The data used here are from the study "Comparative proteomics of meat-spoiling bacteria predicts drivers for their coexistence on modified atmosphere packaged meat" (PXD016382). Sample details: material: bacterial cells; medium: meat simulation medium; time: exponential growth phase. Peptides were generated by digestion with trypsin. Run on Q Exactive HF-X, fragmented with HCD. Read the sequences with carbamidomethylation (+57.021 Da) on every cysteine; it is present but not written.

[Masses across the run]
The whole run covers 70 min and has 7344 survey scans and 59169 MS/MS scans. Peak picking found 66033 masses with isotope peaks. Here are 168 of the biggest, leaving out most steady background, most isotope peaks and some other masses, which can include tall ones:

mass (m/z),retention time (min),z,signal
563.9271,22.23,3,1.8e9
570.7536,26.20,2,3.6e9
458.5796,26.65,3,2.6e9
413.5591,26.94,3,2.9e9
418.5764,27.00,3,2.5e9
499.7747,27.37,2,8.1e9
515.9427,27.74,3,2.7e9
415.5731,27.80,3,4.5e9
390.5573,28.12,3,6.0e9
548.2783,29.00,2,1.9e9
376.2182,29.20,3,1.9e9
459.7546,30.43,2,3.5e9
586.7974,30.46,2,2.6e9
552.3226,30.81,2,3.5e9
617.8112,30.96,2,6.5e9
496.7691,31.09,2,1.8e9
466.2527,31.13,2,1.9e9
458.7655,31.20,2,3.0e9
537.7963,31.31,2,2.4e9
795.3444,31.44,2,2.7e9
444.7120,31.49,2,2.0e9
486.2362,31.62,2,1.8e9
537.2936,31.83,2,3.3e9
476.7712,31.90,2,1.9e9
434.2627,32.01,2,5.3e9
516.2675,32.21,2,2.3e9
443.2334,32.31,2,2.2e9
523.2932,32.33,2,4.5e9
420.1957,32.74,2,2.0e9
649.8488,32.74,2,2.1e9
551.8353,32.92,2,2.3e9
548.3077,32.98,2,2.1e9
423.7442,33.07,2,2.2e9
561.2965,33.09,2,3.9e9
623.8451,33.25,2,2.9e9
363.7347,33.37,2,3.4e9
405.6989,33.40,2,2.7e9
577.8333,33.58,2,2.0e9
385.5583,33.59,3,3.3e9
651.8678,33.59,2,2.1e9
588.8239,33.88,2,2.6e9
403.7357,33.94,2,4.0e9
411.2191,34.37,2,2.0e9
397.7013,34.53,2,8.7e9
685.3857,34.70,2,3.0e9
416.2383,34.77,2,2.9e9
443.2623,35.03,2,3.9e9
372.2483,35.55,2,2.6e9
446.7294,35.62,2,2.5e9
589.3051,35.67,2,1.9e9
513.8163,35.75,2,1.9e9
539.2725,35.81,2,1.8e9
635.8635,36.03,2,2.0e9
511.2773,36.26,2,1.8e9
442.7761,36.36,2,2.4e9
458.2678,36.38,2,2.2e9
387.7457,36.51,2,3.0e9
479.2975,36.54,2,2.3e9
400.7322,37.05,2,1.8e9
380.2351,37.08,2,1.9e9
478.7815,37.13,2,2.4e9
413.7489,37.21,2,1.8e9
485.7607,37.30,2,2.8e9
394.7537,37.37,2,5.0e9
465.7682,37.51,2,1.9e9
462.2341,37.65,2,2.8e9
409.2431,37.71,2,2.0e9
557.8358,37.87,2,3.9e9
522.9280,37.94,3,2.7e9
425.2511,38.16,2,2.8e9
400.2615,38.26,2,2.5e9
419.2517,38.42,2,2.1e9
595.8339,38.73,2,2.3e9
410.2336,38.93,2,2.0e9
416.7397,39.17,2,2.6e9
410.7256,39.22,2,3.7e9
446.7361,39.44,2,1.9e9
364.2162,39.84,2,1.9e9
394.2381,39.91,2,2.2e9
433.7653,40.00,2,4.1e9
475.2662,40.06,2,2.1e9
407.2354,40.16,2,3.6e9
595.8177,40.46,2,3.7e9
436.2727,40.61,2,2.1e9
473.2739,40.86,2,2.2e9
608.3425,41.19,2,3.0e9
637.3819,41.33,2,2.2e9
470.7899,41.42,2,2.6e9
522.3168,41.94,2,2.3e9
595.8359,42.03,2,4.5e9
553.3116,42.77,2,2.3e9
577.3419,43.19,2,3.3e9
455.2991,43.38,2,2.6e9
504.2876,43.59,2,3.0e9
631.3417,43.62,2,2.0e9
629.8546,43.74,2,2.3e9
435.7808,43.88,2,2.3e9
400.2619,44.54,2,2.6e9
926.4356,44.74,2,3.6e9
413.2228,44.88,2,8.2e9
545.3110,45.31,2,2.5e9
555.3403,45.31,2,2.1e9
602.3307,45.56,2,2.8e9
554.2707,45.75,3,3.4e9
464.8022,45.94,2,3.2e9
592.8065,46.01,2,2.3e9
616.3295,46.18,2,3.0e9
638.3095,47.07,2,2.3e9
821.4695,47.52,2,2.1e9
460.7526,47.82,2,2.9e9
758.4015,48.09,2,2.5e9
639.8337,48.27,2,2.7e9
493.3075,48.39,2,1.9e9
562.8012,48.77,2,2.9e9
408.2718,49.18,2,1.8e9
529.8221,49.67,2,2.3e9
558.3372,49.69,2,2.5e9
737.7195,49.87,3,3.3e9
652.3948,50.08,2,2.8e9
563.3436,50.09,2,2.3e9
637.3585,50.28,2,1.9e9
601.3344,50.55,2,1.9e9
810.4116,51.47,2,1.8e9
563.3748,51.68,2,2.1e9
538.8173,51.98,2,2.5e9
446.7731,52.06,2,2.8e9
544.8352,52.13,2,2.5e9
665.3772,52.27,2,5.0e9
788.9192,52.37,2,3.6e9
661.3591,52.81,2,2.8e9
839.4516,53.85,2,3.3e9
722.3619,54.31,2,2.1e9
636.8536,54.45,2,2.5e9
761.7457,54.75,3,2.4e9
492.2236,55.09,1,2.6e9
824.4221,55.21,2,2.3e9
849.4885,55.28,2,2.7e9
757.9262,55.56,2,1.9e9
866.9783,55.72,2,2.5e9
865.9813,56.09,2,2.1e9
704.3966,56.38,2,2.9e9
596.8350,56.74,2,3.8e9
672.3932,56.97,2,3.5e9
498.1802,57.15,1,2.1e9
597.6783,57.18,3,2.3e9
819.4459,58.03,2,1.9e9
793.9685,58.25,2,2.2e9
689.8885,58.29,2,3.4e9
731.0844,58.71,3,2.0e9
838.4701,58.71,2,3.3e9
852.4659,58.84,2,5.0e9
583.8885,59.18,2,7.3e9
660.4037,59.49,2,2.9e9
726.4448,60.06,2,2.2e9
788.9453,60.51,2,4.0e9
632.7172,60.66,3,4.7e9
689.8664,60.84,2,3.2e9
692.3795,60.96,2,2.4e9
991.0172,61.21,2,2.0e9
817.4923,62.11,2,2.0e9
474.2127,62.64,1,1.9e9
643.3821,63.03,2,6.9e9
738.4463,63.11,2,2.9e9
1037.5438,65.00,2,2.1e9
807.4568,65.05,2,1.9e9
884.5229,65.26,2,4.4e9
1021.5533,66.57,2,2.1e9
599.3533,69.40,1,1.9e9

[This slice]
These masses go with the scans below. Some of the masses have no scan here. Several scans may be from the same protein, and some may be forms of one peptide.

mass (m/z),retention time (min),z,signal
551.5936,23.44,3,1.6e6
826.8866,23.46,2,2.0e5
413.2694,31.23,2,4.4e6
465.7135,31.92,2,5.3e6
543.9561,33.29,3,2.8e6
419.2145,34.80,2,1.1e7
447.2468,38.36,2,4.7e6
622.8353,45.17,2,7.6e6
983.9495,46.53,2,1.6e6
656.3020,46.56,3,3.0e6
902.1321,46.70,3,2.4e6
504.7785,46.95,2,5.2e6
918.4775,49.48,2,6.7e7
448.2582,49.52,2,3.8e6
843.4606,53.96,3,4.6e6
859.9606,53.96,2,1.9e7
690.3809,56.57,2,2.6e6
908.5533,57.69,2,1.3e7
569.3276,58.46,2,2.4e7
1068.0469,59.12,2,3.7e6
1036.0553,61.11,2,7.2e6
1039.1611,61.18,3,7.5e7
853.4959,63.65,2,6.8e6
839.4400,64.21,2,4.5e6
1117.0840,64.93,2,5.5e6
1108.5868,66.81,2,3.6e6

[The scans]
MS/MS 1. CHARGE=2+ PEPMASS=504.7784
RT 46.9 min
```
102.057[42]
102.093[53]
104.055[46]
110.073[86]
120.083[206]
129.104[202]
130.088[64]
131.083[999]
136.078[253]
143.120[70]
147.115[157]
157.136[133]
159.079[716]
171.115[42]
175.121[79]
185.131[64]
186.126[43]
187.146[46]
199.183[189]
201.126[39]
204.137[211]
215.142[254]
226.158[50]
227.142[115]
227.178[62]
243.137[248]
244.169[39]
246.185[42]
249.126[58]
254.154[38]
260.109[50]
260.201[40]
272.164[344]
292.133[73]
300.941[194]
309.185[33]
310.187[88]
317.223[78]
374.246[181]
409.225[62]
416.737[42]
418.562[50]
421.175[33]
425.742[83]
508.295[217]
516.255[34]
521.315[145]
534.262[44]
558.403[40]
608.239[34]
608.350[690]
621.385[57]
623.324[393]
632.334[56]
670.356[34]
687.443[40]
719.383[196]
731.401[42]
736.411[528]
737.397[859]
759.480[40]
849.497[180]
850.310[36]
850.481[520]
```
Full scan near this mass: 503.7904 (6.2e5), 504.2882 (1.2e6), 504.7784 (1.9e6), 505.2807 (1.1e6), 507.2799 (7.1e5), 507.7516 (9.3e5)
Candidate: SALESFGLGK
Certainty: 0.99
Could also be: -
Peak assignments:
mz,ion
102.057,immonium E
120.083,immonium F
129.104,y1-H2O
130.088,y1-NH3
131.083,a2
143.120,internal GL-CO
147.115,y1
157.136,internal AL-CO
159.079,b2
171.115,internal GL
185.131,internal AL
186.126,y2-H2O
204.137,y2
215.142,internal LE-CO
243.137,internal LE
244.169,a3
254.154,b3-H2O
272.164,b3
292.133,internal SFG
317.223,y3
374.246,y4
416.737,y8-H2O²⁺
421.175,internal ESFG
425.742,y8²⁺
521.315,y5
608.350,y6
719.383,y7-H2O
737.397,y7
850.481,y8

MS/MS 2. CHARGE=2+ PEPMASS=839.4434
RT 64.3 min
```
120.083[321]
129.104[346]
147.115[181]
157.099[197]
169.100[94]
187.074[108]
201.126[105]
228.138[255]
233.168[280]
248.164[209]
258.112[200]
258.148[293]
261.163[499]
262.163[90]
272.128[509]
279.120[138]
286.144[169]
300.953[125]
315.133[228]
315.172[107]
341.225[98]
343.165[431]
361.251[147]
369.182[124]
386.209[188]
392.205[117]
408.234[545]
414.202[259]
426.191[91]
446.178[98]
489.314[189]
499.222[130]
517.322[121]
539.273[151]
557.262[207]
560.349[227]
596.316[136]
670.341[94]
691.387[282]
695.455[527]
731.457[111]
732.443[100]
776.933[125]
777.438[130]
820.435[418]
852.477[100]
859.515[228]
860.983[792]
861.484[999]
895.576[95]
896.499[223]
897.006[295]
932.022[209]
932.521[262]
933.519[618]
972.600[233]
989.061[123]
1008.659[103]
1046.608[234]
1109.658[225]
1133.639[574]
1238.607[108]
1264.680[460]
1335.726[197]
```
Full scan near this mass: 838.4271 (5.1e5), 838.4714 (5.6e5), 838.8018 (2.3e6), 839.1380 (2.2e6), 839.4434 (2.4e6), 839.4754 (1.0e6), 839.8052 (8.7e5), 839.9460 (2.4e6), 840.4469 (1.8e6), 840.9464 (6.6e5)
Candidate: GVDAAMSLLEMAQLTK
Certainty: 0.99
Could also be: -
Peak assignments:
mz,ion
129.104,a2
147.115,y1
157.099,b2
248.164,y2
258.112,internal DAA
272.128,b3
286.144,internal VDA
315.172,a4
343.165,b4
361.251,y3
386.209,a5
414.202,b5
489.314,y4
560.349,y5
691.387,y6
820.435,y7
933.519,y8
1046.608,y9
1133.639,y10
1264.680,y11
1335.726,y12
Likely also present: LFFMIAAPASGADLHLQTIAALSR [z=3] - b2 261.163, b3 408.234, b4 539.273, y8 859.515, y9 972.600, y10 1109.658

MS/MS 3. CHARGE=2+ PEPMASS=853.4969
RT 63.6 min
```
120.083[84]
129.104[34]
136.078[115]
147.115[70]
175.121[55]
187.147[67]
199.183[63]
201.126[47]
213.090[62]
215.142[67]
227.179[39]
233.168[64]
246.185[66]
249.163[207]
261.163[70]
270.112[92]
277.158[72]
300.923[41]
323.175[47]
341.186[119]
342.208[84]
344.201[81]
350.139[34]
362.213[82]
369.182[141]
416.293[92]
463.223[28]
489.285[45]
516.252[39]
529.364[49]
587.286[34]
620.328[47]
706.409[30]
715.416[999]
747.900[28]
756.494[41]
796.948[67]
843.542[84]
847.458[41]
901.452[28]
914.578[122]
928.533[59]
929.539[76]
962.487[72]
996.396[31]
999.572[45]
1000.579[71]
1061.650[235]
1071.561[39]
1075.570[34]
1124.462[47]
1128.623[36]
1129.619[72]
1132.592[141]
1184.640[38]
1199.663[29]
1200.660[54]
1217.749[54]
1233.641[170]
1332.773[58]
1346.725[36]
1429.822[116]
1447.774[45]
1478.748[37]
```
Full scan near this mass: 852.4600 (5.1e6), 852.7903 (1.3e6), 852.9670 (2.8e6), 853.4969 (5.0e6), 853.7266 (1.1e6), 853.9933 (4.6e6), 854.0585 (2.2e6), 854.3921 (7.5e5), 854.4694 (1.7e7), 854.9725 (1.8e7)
Candidate: IYPN[Deamidated]GVFASNLIGLVK
Certainty: 0.99
Could also be: -
Peak assignments:
mz,ion
120.083,immonium F
129.104,y1-H2O
136.078,immonium Y
147.115,y1
199.183,internal LI-CO
213.090,internal PN[Deamidated]
227.179,internal LI
246.185,y2
249.163,a2
270.112,internal PN[Deamidated]G
277.158,b2
369.182,internal PN[Deamidated]GV
416.293,y4
516.252,internal PN[Deamidated]GVF
706.409,y14-H2O²⁺
715.416,y14²⁺
796.948,y15²⁺
843.542,y8
914.578,y9
1061.650,y10
1217.749,y12
1332.773,y13
1429.822,y14

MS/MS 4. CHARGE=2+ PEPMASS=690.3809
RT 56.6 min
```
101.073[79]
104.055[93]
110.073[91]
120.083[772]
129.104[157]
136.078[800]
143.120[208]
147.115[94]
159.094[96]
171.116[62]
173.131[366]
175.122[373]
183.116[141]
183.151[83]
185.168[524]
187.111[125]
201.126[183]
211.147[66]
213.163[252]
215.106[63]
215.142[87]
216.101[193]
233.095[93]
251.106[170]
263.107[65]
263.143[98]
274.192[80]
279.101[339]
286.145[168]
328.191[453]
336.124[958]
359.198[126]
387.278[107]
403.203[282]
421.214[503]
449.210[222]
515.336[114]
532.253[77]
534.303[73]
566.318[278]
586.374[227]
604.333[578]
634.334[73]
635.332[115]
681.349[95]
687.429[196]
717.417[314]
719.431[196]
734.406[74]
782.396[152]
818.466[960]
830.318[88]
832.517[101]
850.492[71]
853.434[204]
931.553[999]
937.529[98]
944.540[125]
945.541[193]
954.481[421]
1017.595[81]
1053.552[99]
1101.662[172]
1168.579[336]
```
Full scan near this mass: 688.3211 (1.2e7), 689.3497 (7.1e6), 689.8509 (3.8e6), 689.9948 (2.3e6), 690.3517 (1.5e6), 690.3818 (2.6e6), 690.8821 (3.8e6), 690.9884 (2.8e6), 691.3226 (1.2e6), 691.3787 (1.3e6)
Candidate: YDGIITLGCVIR
Certainty: 0.99
Could also be: -
Peak assignments:
mz,ion
136.078,immonium Y
175.122,y1
251.106,a2
279.101,b2
286.145,internal DGI
336.124,b3
387.278,y3
421.214,a4
449.210,b4
604.333,y5
717.417,y6
818.466,y7
931.553,y8
1101.662,y10

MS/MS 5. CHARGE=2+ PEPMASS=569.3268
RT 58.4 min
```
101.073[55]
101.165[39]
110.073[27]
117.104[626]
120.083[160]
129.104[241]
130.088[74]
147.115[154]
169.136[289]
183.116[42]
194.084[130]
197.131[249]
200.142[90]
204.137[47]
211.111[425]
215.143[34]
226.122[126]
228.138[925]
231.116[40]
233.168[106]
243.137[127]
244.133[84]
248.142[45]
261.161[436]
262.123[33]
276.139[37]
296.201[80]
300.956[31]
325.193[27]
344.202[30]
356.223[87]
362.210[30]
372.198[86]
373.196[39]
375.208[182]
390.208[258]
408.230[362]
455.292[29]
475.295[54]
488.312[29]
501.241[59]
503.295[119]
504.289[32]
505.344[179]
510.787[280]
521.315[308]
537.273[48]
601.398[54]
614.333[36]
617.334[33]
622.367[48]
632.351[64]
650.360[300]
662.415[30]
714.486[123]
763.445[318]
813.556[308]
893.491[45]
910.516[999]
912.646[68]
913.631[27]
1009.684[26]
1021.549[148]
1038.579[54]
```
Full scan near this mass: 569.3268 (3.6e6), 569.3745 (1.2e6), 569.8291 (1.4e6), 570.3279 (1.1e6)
Candidate: VQFLELFNK
Certainty: 0.99
Could also be: -
Peak assignments:
mz,ion
101.073,immonium Q
120.083,immonium F
129.104,y1-H2O
130.088,y1-NH3
147.115,y1
200.142,a2
211.111,b2-NH3
215.143,internal LE-CO
228.138,b2
243.137,internal LE
244.133,y2-NH3
248.142,internal QF-CO
261.161,y2
262.123,internal FN
276.139,internal QF
356.223,internal LEL
372.198,internal FLE-H2O
375.208,b3
390.208,internal FLE
408.230,y3
503.295,internal FLEL
504.289,y4-NH3
510.787,y8-H2O²⁺
521.315,y4
617.334,b5
632.351,y5-H2O
650.360,y5
763.445,y6
893.491,y7-NH3
910.516,y7
1021.549,y8-NH3
1038.579,y8

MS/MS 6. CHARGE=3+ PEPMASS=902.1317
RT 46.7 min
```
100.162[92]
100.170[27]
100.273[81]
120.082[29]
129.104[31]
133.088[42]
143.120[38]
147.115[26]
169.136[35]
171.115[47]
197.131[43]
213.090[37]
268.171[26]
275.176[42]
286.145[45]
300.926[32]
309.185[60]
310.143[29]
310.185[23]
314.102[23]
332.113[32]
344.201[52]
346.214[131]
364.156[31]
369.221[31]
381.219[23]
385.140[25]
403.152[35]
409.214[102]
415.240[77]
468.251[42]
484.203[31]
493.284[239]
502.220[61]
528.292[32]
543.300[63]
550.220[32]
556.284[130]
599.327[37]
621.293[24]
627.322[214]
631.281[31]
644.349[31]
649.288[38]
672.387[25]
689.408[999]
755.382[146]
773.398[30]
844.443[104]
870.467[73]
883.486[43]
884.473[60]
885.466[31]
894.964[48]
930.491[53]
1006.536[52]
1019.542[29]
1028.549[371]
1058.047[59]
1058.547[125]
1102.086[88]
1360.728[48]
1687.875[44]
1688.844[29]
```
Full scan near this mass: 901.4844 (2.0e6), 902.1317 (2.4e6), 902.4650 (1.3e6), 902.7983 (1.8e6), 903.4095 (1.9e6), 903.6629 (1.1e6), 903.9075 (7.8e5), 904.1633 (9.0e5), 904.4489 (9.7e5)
Candidate: VADSEFPVATPTEPEKPAALADGTYK
Certainty: 0.90
Could also be: -
Peak assignments:
mz,ion
120.082,immonium F
129.104,y1-H2O
143.120,a2
147.115,y1
171.115,b2
268.171,internal PVA
286.145,b3
310.185,y2
314.102,internal DSE-H2O
332.113,internal DSE
344.201,internal FPV
364.156,internal SEF
369.221,internal PVAT
403.152,internal ADSE
415.240,internal FPVA
468.251,y4
502.220,b5
621.293,a6
631.281,b6-H2O
649.288,b6
844.443,y16²⁺
894.964,y17²⁺
930.491,y18²⁺
1006.536,y10
1019.542,y20-H2O²⁺
1028.549,y20²⁺
1102.086,y21²⁺
1360.728,y13
1687.875,y16

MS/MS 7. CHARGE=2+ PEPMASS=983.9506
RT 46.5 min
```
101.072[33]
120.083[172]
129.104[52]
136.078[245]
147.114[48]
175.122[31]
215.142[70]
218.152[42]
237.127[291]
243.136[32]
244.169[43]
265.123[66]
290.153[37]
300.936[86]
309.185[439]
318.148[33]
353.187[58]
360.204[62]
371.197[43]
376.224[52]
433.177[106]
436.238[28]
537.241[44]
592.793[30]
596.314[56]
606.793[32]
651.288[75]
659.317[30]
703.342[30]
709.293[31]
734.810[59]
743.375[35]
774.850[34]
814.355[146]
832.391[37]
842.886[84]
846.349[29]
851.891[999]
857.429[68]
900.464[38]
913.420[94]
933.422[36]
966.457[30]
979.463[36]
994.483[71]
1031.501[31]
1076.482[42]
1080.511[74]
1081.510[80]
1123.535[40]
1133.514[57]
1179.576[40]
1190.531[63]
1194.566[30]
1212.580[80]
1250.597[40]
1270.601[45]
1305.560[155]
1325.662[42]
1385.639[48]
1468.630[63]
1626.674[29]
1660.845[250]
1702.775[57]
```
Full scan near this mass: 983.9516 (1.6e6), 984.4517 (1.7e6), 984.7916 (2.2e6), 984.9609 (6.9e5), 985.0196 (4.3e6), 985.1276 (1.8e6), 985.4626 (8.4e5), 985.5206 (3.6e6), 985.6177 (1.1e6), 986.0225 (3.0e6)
Candidate: TYPGYDFEHNFGYGTAK
Certainty: 0.99
Could also be: -
Peak assignments:
mz,ion
120.083,immonium F
129.104,y1-H2O
136.078,immonium Y
147.114,y1
218.152,y2
237.127,a2
265.123,b2
318.148,internal YPG
376.224,y4
433.177,internal PGYD
596.314,y6
709.293,internal PGYDFE
743.375,y7
774.850,y13²⁺
842.886,y15-H2O²⁺
851.891,y15²⁺
857.429,y8
933.422,y16²⁺
994.483,y9
1123.535,y10
1270.601,y11
1385.639,y12
1702.775,y15

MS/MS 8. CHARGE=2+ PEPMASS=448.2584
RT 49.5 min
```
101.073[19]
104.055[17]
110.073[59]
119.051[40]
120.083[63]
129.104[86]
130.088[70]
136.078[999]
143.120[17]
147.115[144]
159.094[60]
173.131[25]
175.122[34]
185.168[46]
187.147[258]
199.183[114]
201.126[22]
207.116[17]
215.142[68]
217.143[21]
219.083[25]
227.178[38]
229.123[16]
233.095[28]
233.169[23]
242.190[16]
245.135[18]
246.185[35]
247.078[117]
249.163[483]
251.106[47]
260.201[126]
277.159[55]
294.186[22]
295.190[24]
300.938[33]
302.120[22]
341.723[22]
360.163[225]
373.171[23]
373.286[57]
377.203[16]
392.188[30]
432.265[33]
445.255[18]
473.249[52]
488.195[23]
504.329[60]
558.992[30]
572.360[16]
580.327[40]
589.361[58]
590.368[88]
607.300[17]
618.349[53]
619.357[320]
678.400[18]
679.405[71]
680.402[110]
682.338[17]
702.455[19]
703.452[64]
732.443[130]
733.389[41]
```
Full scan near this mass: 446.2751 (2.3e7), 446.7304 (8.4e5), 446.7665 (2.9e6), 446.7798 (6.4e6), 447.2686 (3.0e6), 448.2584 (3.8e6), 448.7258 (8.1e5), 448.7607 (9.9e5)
Candidate: YIDMLIK
Certainty: 0.99
Could also be: -
Peak assignments:
mz,ion
104.055,immonium M
129.104,y1-H2O
130.088,y1-NH3
136.078,immonium Y
147.115,y1
199.183,internal LI-CO
201.126,internal ID-CO
219.083,internal DM-CO
227.178,internal LI
229.123,internal ID
242.190,y2-H2O
245.135,internal ML
247.078,internal DM
249.163,a2
260.201,y2
277.159,b2
360.163,internal IDM
373.286,y3
392.188,b3
473.249,internal IDML
504.329,y4
619.357,y5
732.443,y6

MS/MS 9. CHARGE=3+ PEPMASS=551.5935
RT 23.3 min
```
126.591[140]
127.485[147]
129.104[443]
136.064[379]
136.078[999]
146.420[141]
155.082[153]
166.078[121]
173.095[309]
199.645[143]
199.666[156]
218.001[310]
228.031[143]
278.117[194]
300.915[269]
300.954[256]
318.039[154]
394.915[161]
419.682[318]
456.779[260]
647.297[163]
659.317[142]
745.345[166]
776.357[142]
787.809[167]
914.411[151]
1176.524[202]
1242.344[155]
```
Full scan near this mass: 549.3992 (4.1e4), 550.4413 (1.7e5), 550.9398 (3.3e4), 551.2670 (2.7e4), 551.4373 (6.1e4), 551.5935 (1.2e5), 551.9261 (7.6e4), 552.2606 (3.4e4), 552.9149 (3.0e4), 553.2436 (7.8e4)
Candidate: YNAKPSTDEANADEK
Certainty: 0.90
Could also be: -
Peak assignments:
mz,ion
129.104,y1-H2O
136.078,immonium Y
278.117,b2
647.297,y6
745.345,y14²⁺
776.357,y7
1176.524,y11

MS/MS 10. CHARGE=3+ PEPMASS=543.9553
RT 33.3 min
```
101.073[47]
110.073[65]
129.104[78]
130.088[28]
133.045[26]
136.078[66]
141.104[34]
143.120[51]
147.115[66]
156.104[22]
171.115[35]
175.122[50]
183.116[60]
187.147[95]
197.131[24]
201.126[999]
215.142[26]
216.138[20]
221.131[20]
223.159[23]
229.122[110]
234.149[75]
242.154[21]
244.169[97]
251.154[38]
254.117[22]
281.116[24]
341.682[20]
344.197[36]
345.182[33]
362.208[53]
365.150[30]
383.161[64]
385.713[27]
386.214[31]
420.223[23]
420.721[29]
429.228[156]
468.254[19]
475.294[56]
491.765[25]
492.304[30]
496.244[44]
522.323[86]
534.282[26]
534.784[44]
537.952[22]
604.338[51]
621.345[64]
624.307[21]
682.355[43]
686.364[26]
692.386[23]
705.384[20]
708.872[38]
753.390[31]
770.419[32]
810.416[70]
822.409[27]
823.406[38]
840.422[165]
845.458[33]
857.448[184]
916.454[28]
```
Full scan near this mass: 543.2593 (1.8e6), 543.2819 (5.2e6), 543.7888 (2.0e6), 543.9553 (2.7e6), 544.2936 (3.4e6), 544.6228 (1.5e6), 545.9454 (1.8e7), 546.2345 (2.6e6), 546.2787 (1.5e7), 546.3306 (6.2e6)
Candidate: HLAGLEAQGACPIHR
Certainty: 0.90
Could also be: -
Peak assignments:
mz,ion
101.073,immonium Q
110.073,immonium H
133.045,immonium C(cam)
175.122,y1
223.159,a2
251.154,b2
341.682,y5²⁺
492.304,b5
522.323,y4
537.952,parent-H2O³⁺
621.345,b6
682.355,y5
692.386,b7
753.390,y6
810.416,y7

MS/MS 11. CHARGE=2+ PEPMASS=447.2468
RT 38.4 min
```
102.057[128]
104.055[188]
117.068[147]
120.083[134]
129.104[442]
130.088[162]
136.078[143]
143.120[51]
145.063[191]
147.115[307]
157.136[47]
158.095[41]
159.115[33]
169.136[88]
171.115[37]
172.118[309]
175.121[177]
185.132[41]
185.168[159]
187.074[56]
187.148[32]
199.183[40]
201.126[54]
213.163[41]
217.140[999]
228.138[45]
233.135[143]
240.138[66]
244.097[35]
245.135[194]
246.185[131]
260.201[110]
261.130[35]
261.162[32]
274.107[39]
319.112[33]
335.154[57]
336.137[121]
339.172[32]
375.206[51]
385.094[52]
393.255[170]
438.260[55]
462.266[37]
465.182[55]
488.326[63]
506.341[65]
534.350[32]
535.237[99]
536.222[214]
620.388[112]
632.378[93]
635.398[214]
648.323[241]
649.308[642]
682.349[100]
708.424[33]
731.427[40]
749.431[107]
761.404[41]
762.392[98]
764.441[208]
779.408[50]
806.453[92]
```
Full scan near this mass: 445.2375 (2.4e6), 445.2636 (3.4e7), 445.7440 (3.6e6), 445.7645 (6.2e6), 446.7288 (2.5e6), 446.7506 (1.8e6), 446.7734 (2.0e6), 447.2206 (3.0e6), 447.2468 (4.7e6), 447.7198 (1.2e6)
Candidate: SGENIFVK
Certainty: 0.99
Could also be: -
Peak assignments:
mz,ion
102.057,immonium E
117.068,a2
120.083,immonium F
129.104,y1-H2O
130.088,y1-NH3
145.063,b2
147.115,y1
246.185,y2
274.107,b3
375.206,internal NIF
393.255,y3
506.341,y4
620.388,y5
731.427,y6-H2O
749.431,y6
806.453,y7

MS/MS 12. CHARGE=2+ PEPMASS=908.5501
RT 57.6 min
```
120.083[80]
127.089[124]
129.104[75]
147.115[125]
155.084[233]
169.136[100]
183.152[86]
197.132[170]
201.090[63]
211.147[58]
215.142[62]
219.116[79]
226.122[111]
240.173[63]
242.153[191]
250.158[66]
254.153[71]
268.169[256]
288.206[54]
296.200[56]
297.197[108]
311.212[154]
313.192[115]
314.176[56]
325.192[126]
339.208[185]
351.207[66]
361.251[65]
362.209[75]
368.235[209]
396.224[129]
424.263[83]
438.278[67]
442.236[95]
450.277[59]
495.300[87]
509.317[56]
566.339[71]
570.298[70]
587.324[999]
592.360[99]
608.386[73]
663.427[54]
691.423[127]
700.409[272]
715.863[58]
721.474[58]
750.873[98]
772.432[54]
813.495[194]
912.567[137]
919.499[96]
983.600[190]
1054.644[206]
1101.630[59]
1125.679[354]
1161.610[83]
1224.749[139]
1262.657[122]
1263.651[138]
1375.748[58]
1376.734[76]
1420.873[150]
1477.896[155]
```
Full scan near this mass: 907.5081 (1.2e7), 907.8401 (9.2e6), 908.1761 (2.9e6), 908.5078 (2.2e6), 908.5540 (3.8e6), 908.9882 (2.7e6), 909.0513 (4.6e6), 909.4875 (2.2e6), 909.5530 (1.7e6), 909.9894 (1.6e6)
Candidate: GPLAGPVVAAAVILPQNTK
Certainty: 0.99
Could also be: -
Peak assignments:
mz,ion
127.089,a2
129.104,y1-H2O
147.115,y1
155.084,b2
169.136,internal PV-CO
183.152,internal PL-CO
197.132,internal PV
211.147,internal PL
226.122,internal PQ
240.173,a3
242.153,internal LAG
250.158,b3-H2O
254.153,internal GPV
268.169,b3
296.200,internal PVV
311.212,a4
313.192,internal VAAA
325.192,internal AGPV
339.208,b4
362.209,y3
438.278,internal PVVAA
509.317,internal PVVAAA
570.298,y5-NH3
587.324,y5
592.360,b7
663.427,a8
691.423,b8
700.409,y6
813.495,y7
912.567,y8
983.600,y9
1054.644,y10
1125.679,y11
1224.749,y12
1420.873,y14
1477.896,y15

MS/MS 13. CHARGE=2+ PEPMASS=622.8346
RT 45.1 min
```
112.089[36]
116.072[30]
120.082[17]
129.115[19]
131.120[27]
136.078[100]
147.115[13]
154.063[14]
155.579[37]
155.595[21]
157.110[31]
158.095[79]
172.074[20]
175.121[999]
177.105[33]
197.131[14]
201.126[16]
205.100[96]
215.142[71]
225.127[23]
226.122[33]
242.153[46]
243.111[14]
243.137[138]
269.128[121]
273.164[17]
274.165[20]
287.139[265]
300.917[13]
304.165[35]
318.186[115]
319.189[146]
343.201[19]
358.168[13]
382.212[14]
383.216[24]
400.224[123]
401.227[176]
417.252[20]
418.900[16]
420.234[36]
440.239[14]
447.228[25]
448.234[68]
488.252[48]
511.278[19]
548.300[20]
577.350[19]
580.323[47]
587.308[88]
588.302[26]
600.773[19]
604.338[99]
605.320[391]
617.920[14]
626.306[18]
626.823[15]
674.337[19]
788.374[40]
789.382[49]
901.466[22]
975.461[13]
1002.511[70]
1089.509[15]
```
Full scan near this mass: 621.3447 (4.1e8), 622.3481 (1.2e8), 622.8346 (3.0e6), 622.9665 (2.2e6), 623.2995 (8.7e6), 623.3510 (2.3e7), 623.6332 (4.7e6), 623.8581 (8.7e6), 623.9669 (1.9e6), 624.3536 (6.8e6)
Candidate: LQTINWPSER as its M+1 isotope
Certainty: 0.98
Could also be: -
Peak assignments:
mz,ion
112.089,immonium R-NH3
129.115,immonium R
157.110,y1-H2O
158.095,y1-NH3
175.121,y1
225.127,b2-NH3
242.153,b2
287.139,y2-NH3
304.165,y2
343.201,b3
488.252,y4
674.337,y5
788.374,y6
789.382,y6 13C
901.466,y7
1002.511,y8

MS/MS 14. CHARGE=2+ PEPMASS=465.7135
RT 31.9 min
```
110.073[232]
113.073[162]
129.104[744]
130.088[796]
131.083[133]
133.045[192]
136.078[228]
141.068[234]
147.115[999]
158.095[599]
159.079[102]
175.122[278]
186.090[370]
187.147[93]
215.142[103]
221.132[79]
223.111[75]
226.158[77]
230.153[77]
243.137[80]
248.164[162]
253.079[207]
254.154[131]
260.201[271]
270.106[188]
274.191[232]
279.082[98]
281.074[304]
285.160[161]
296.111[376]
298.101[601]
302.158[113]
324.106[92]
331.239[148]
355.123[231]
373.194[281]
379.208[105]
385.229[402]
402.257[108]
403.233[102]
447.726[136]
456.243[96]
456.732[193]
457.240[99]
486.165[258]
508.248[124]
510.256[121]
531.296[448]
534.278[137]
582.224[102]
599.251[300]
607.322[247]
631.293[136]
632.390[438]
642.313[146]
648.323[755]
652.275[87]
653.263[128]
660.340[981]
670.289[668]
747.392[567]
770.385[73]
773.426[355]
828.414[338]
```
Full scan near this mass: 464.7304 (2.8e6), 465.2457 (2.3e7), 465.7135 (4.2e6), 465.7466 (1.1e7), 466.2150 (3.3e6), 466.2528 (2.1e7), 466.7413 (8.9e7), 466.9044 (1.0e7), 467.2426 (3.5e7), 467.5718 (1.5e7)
Candidate: CYVEMTK
Certainty: 0.99
Could also be: -
Peak assignments:
mz,ion
129.104,y1-H2O
130.088,y1-NH3
133.045,a1
136.078,immonium Y
147.115,y1
230.153,y2-H2O
248.164,y2
296.111,a2
324.106,b2
379.208,y3
508.248,y4
607.322,y5
770.385,y6
Likely also present: CHGMIAIK [z=2] - y2 260.201, b2 298.101, y3 331.239, b3 355.123, b4 486.165, b5 599.251, y6 632.390, b6 670.289

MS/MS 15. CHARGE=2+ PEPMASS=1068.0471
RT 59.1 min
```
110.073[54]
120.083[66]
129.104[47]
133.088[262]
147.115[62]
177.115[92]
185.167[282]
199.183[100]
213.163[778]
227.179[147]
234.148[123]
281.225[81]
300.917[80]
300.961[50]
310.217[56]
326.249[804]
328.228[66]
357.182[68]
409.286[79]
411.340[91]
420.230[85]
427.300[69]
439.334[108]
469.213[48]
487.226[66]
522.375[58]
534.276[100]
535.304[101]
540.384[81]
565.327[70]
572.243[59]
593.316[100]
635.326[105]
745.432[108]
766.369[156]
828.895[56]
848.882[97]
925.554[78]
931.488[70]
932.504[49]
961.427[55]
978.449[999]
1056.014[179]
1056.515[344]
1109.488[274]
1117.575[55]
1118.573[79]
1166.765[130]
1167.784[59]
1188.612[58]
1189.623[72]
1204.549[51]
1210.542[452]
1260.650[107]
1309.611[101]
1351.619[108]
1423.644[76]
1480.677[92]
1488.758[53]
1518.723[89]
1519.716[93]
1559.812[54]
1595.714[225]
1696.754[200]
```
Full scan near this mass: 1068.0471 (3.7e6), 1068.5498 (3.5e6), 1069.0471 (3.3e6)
Candidate: VILLTN[Deamidated]GNVTMPDMTNWSK
Certainty: 0.99
Could also be: -
Peak assignments:
mz,ion
129.104,y1-H2O
147.115,y1
185.167,a2
199.183,internal IL-CO
213.163,b2
227.179,internal IL
234.148,y2
310.217,internal LLT-H2O
326.249,b3
328.228,internal LLT
411.340,a4
420.230,y3
439.334,b4
522.375,b5-H2O
534.276,y4
540.384,b5
635.326,y5
766.369,y6
848.882,y15²⁺
925.554,b9
961.427,y8-NH3
978.449,y8
1109.488,y9
1210.542,y10
1309.611,y11
1423.644,y12
1480.677,y13
1595.714,y14
1696.754,y15

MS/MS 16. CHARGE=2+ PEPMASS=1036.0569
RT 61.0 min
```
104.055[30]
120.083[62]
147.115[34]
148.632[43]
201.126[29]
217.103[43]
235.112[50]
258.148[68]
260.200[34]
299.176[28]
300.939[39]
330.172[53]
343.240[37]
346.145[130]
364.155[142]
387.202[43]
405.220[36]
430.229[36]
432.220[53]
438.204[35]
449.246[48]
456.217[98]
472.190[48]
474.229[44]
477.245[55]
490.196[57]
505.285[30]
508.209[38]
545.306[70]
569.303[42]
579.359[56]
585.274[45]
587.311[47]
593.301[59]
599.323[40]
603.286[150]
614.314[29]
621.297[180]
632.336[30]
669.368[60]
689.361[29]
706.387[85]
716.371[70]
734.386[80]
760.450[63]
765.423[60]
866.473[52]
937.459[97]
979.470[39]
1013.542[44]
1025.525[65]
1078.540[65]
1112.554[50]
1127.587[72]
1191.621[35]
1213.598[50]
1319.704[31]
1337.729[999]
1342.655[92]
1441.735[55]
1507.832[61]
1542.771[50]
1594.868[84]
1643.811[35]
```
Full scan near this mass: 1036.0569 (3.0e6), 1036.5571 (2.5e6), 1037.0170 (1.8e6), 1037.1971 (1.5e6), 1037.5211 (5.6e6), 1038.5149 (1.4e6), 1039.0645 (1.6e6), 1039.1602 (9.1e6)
Candidate: FSEISGIPINFTGEGYVLK
Certainty: 0.99
Could also be: -
Peak assignments:
mz,ion
120.083,immonium F
147.115,y1
201.126,internal IS
217.103,b2-H2O
235.112,b2
258.148,internal ISG
260.200,y2
330.172,internal SEI
346.145,b3-H2O
364.155,b3
449.246,a4
477.245,b4
579.359,y5
593.301,a6
603.286,b6-H2O
621.297,b6
669.368,y12²⁺
706.387,a7
716.371,b7-H2O
734.386,b7
765.423,y7
866.473,y8
1013.542,y9
1127.587,y10
1337.729,y12
1507.832,y14
1594.868,y15
Likely also present: LGMQTTVETSPFFEAWTK [z=2] - y4 505.285, y8 1025.525, y9 1112.554, y10 1213.598, y11 1342.655, y13 1542.771, y14 1643.811

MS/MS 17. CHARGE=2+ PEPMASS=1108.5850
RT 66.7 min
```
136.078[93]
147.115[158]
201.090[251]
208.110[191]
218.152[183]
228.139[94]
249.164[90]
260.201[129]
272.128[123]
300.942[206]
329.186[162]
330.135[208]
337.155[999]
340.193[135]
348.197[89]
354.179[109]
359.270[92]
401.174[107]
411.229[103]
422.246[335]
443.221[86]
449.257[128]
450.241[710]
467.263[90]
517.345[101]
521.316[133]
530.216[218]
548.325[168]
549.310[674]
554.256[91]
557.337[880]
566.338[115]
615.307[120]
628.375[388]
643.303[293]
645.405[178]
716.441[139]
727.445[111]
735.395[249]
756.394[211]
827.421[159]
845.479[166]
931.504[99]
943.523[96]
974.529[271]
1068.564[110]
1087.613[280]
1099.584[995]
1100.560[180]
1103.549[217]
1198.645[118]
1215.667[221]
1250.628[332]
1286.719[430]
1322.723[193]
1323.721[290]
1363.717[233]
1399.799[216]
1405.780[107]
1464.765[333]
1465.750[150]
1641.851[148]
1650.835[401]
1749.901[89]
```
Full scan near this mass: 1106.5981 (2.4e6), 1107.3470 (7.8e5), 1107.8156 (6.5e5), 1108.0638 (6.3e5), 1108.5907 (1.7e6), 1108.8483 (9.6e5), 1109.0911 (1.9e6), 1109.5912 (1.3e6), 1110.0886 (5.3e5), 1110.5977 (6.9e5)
Candidate: QPQLVWTLFCSEVAPLEAK
Certainty: 0.90
Could also be: -
Peak assignments:
mz,ion
147.115,y1
201.090,internal EA
208.110,b2-H2O
218.152,y2
329.186,y3-H2O
337.155,b3-NH3
340.193,internal PLE
354.179,b3
411.229,internal APLE
449.257,b4-H2O
450.241,b4-NH3
467.263,b4
548.325,b5-H2O
549.310,b5-NH3
557.337,y5
566.338,b5
628.375,y6
727.445,y7
735.395,b6-NH3
943.523,y9
1099.584,parent-H2O²⁺
1103.549,y10
1250.628,y11
1363.717,y12
1464.765,y13
1641.851,b14-H2O
1650.835,y14
1749.901,y15

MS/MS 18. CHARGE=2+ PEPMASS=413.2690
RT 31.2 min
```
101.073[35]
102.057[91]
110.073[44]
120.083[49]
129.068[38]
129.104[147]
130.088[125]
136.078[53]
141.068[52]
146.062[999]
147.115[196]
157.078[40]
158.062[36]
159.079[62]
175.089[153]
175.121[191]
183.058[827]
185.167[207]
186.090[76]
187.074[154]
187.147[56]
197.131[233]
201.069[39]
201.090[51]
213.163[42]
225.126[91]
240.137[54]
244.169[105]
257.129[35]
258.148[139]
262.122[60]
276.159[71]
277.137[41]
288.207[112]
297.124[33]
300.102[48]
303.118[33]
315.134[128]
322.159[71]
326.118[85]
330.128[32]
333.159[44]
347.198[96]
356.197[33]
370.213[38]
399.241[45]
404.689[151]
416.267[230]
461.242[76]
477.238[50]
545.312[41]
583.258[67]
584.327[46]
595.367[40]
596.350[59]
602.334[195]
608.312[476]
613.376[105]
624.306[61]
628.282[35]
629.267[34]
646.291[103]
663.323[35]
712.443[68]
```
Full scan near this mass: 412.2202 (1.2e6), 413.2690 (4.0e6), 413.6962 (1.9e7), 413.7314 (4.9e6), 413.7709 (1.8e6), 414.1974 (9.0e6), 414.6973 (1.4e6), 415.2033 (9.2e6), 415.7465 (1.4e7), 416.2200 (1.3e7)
Candidate: IVQQLPK
Certainty: 0.90
Could also be: -
Peak assignments:
mz,ion
101.073,immonium Q
129.104,y1-H2O
130.088,y1-NH3
147.115,y1
185.167,a2
213.163,b2
244.169,y2
596.350,y5-NH3
613.376,y5
712.443,y6

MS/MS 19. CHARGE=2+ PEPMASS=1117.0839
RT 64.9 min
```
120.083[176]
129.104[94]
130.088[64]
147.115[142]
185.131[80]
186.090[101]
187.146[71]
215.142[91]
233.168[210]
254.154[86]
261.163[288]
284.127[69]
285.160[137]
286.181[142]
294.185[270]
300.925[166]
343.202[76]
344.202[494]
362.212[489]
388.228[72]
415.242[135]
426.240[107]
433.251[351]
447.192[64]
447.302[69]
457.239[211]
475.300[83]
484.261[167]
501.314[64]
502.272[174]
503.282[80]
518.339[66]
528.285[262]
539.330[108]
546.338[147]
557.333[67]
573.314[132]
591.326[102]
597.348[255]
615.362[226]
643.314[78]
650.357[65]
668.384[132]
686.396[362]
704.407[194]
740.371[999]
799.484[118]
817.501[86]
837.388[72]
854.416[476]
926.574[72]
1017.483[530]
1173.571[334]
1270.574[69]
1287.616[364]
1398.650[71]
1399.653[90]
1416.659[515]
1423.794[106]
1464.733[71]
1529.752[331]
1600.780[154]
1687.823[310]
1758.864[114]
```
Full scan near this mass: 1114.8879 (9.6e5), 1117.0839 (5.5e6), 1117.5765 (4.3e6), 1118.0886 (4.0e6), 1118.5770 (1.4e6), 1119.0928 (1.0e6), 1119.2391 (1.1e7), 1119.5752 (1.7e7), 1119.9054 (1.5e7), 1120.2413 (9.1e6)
Candidate: IFTLASAIENGVYNPDAYFK
Certainty: 0.99
Could also be: -
Peak assignments:
mz,ion
120.083,immonium F
129.104,y1-H2O
130.088,y1-NH3
147.115,y1
185.131,internal LA
187.146,internal TL-CO
215.142,internal TL
233.168,a2
261.163,b2
284.127,internal PDA
286.181,internal TLA
294.185,y2
343.202,internal LASA
344.202,b3-H2O
362.212,b3
433.251,internal FTLA
447.192,internal PDAY
447.302,a4
475.300,b4
518.339,a5
528.285,y4
546.338,b5
615.362,b6-H2O
643.314,y5
686.396,b7-H2O
704.407,b7
740.371,y6
799.484,b8-H2O
817.501,b8
837.388,y7-NH3
854.416,y7
1017.483,y8
1173.571,y10
1270.574,y11-NH3
1287.616,y11
1398.650,y12-H2O
1399.653,y12-NH3
1416.659,y12
1529.752,y13
1600.780,y14
1687.823,y15
1758.864,y16

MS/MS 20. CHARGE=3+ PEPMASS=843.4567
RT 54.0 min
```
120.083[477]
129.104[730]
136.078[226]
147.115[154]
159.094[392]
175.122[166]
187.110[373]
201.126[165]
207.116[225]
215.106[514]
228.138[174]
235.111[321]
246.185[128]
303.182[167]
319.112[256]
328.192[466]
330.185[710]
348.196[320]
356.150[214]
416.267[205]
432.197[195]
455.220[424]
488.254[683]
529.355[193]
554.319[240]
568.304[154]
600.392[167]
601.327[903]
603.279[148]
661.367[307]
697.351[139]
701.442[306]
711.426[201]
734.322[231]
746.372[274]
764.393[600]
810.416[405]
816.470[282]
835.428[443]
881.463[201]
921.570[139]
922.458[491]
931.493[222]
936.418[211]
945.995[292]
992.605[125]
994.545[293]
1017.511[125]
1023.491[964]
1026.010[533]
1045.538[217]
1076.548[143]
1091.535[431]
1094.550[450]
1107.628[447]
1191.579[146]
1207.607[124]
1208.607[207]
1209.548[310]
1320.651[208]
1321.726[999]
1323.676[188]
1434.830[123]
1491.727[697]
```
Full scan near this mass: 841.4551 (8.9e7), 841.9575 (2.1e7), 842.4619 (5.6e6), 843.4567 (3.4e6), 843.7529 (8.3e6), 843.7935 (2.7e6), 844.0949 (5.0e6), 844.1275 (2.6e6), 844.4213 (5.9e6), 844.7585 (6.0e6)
Candidate: DVILNRPIADVDIATSAYPEEVK
Certainty: 0.99
Could also be: -
Peak assignments:
mz,ion
129.104,y1-H2O
136.078,immonium Y
147.115,y1
187.110,a2
215.106,b2
228.138,internal LN
246.185,y2
328.192,b3
356.150,internal PEE
455.220,internal PEEV
554.319,b10²⁺
601.327,y5
661.367,b12²⁺
711.426,b6
764.393,y6
835.428,y7
921.570,b8
922.458,y8
992.605,b9
1076.548,y10-H2O
1094.550,y10
1107.628,b10
1321.726,b12
1434.830,b13
Likely also present: FSLMCSAIKPADYNDDTALLQR [z=3] - y1 175.122, b2 235.111, y2 303.182, b3 348.196, y3 416.267, y4 529.355, y5 600.392, y6 701.442, y7 816.470, y8 931.493, y9 1045.538, y10 1208.607, y13 1491.727

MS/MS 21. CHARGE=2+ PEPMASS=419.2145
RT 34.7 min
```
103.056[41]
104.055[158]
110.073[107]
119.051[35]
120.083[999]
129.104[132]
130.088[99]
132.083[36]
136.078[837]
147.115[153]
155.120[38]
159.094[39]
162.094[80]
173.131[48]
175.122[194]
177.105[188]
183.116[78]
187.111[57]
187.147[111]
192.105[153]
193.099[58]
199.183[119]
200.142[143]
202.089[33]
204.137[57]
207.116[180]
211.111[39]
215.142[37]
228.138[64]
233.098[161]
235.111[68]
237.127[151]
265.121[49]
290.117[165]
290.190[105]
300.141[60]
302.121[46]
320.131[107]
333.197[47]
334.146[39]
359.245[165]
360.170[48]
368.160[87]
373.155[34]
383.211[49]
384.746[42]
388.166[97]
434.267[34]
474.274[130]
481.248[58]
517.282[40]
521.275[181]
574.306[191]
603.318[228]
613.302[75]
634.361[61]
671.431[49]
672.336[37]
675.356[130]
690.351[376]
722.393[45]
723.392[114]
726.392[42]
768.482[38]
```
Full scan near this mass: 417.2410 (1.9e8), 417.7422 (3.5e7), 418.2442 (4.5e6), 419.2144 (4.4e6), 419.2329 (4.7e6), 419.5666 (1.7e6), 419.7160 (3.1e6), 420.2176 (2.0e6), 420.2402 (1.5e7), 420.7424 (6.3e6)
Candidate: FSEDALR
Certainty: 0.99
Could also be: -
Peak assignments:
mz,ion
120.083,immonium F
175.122,y1
207.116,a2
235.111,b2
359.245,y3
474.274,y4
603.318,y5
672.336,y6-H2O
690.351,y6

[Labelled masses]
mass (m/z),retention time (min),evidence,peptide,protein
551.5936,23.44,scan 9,YNAKPSTDEANADEK,Penicillin-binding protein (A0A1D2KPS3)
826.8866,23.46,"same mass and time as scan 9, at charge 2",YNAKPSTDEANADEK,Penicillin-binding protein (A0A1D2KPS3)
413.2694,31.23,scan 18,IVQQLPK,Penicillin-binding protein (A0A1D2KPS3)
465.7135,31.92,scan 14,CYVEMTK,cca
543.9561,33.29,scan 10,HLAGLEAQGACPIHR,rnhB
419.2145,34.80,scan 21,FSEDALR,cca
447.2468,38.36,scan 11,SGENIFVK,Penicillin-binding protein (A0A1D2KPS3)
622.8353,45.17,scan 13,LQTINWPSER as its M+1 isotope,cca
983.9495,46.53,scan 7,TYPGYDFEHNFGYGTAK,rnhB
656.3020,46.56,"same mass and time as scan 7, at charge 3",TYPGYDFEHNFGYGTAK,rnhB
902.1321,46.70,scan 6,VADSEFPVATPTEPEKPAALADGTYK,NEAT domain-containing protein (A0A291KHS3)
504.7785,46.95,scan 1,SALESFGLGK,Penicillin-binding protein (A0A1D2KPS3)
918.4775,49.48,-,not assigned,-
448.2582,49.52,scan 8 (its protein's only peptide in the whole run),YIDMLIK,TetR/AcrR family transcriptional regulator (A0A1D2LYN6) (rests on one peptide)
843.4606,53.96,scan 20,DVILNRPIADVDIATSAYPEEVK,cca
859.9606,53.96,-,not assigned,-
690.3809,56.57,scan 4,YDGIITLGCVIR,ribH
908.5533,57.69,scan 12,GPLAGPVVAAAVILPQNTK,rnhB
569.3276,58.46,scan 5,VQFLELFNK,MarR family transcriptional regulator (A0A1D2L726)
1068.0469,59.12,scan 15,VILLTN[Deamidated]GNVTMPDMTNWSK,Penicillin-binding protein (A0A1D2KPS3)
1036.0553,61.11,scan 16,FSEISGIPINFTGEGYVLK,Penicillin-binding protein (A0A1D2KPS3)
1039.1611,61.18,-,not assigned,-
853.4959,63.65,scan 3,IYPN[Deamidated]GVFASNLIGLVK,Penicillin-binding protein (A0A1D2KPS3)
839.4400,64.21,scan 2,GVDAAMSLLEMAQLTK,ribH
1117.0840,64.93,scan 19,IFTLASAIENGVYNPDAYFK,Penicillin-binding protein (A0A1D2KPS3)
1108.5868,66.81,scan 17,QPQLVWTLFCSEVAPLEAK,cca

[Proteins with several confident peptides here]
- Scans 1, 3, 9, 11, 15, 16, 18 and 19: 8 peptides of Penicillin-binding protein (BTBSAS_30099, A0A1D2KPS3). These scans cover residues 166-181, 318-337, 388-397, 631-645, 648-666, 672-690 and 718-732 of its 749 residues.
- Scans 2 and 4: 2 peptides of 6,7-dimethyl-8-ribityllumazine synthase (ribH, A0A1D2LNM6). These scans cover residues 72-83 and 136-151 of its 154 residues.
- Scans 7, 10 and 12: 3 peptides of Ribonuclease HII (rnhB, A0A1D2LY78). These scans cover residues 84-102 and 216-247 of its 257 residues.
- Scans 13, 14, 17, 20 and 21: 5 peptides of CCA-adding enzyme (cca, A0A1D2KUV8). These scans cover residues 32-54, 152-158, 196-202 and 238-266 of its 392 residues.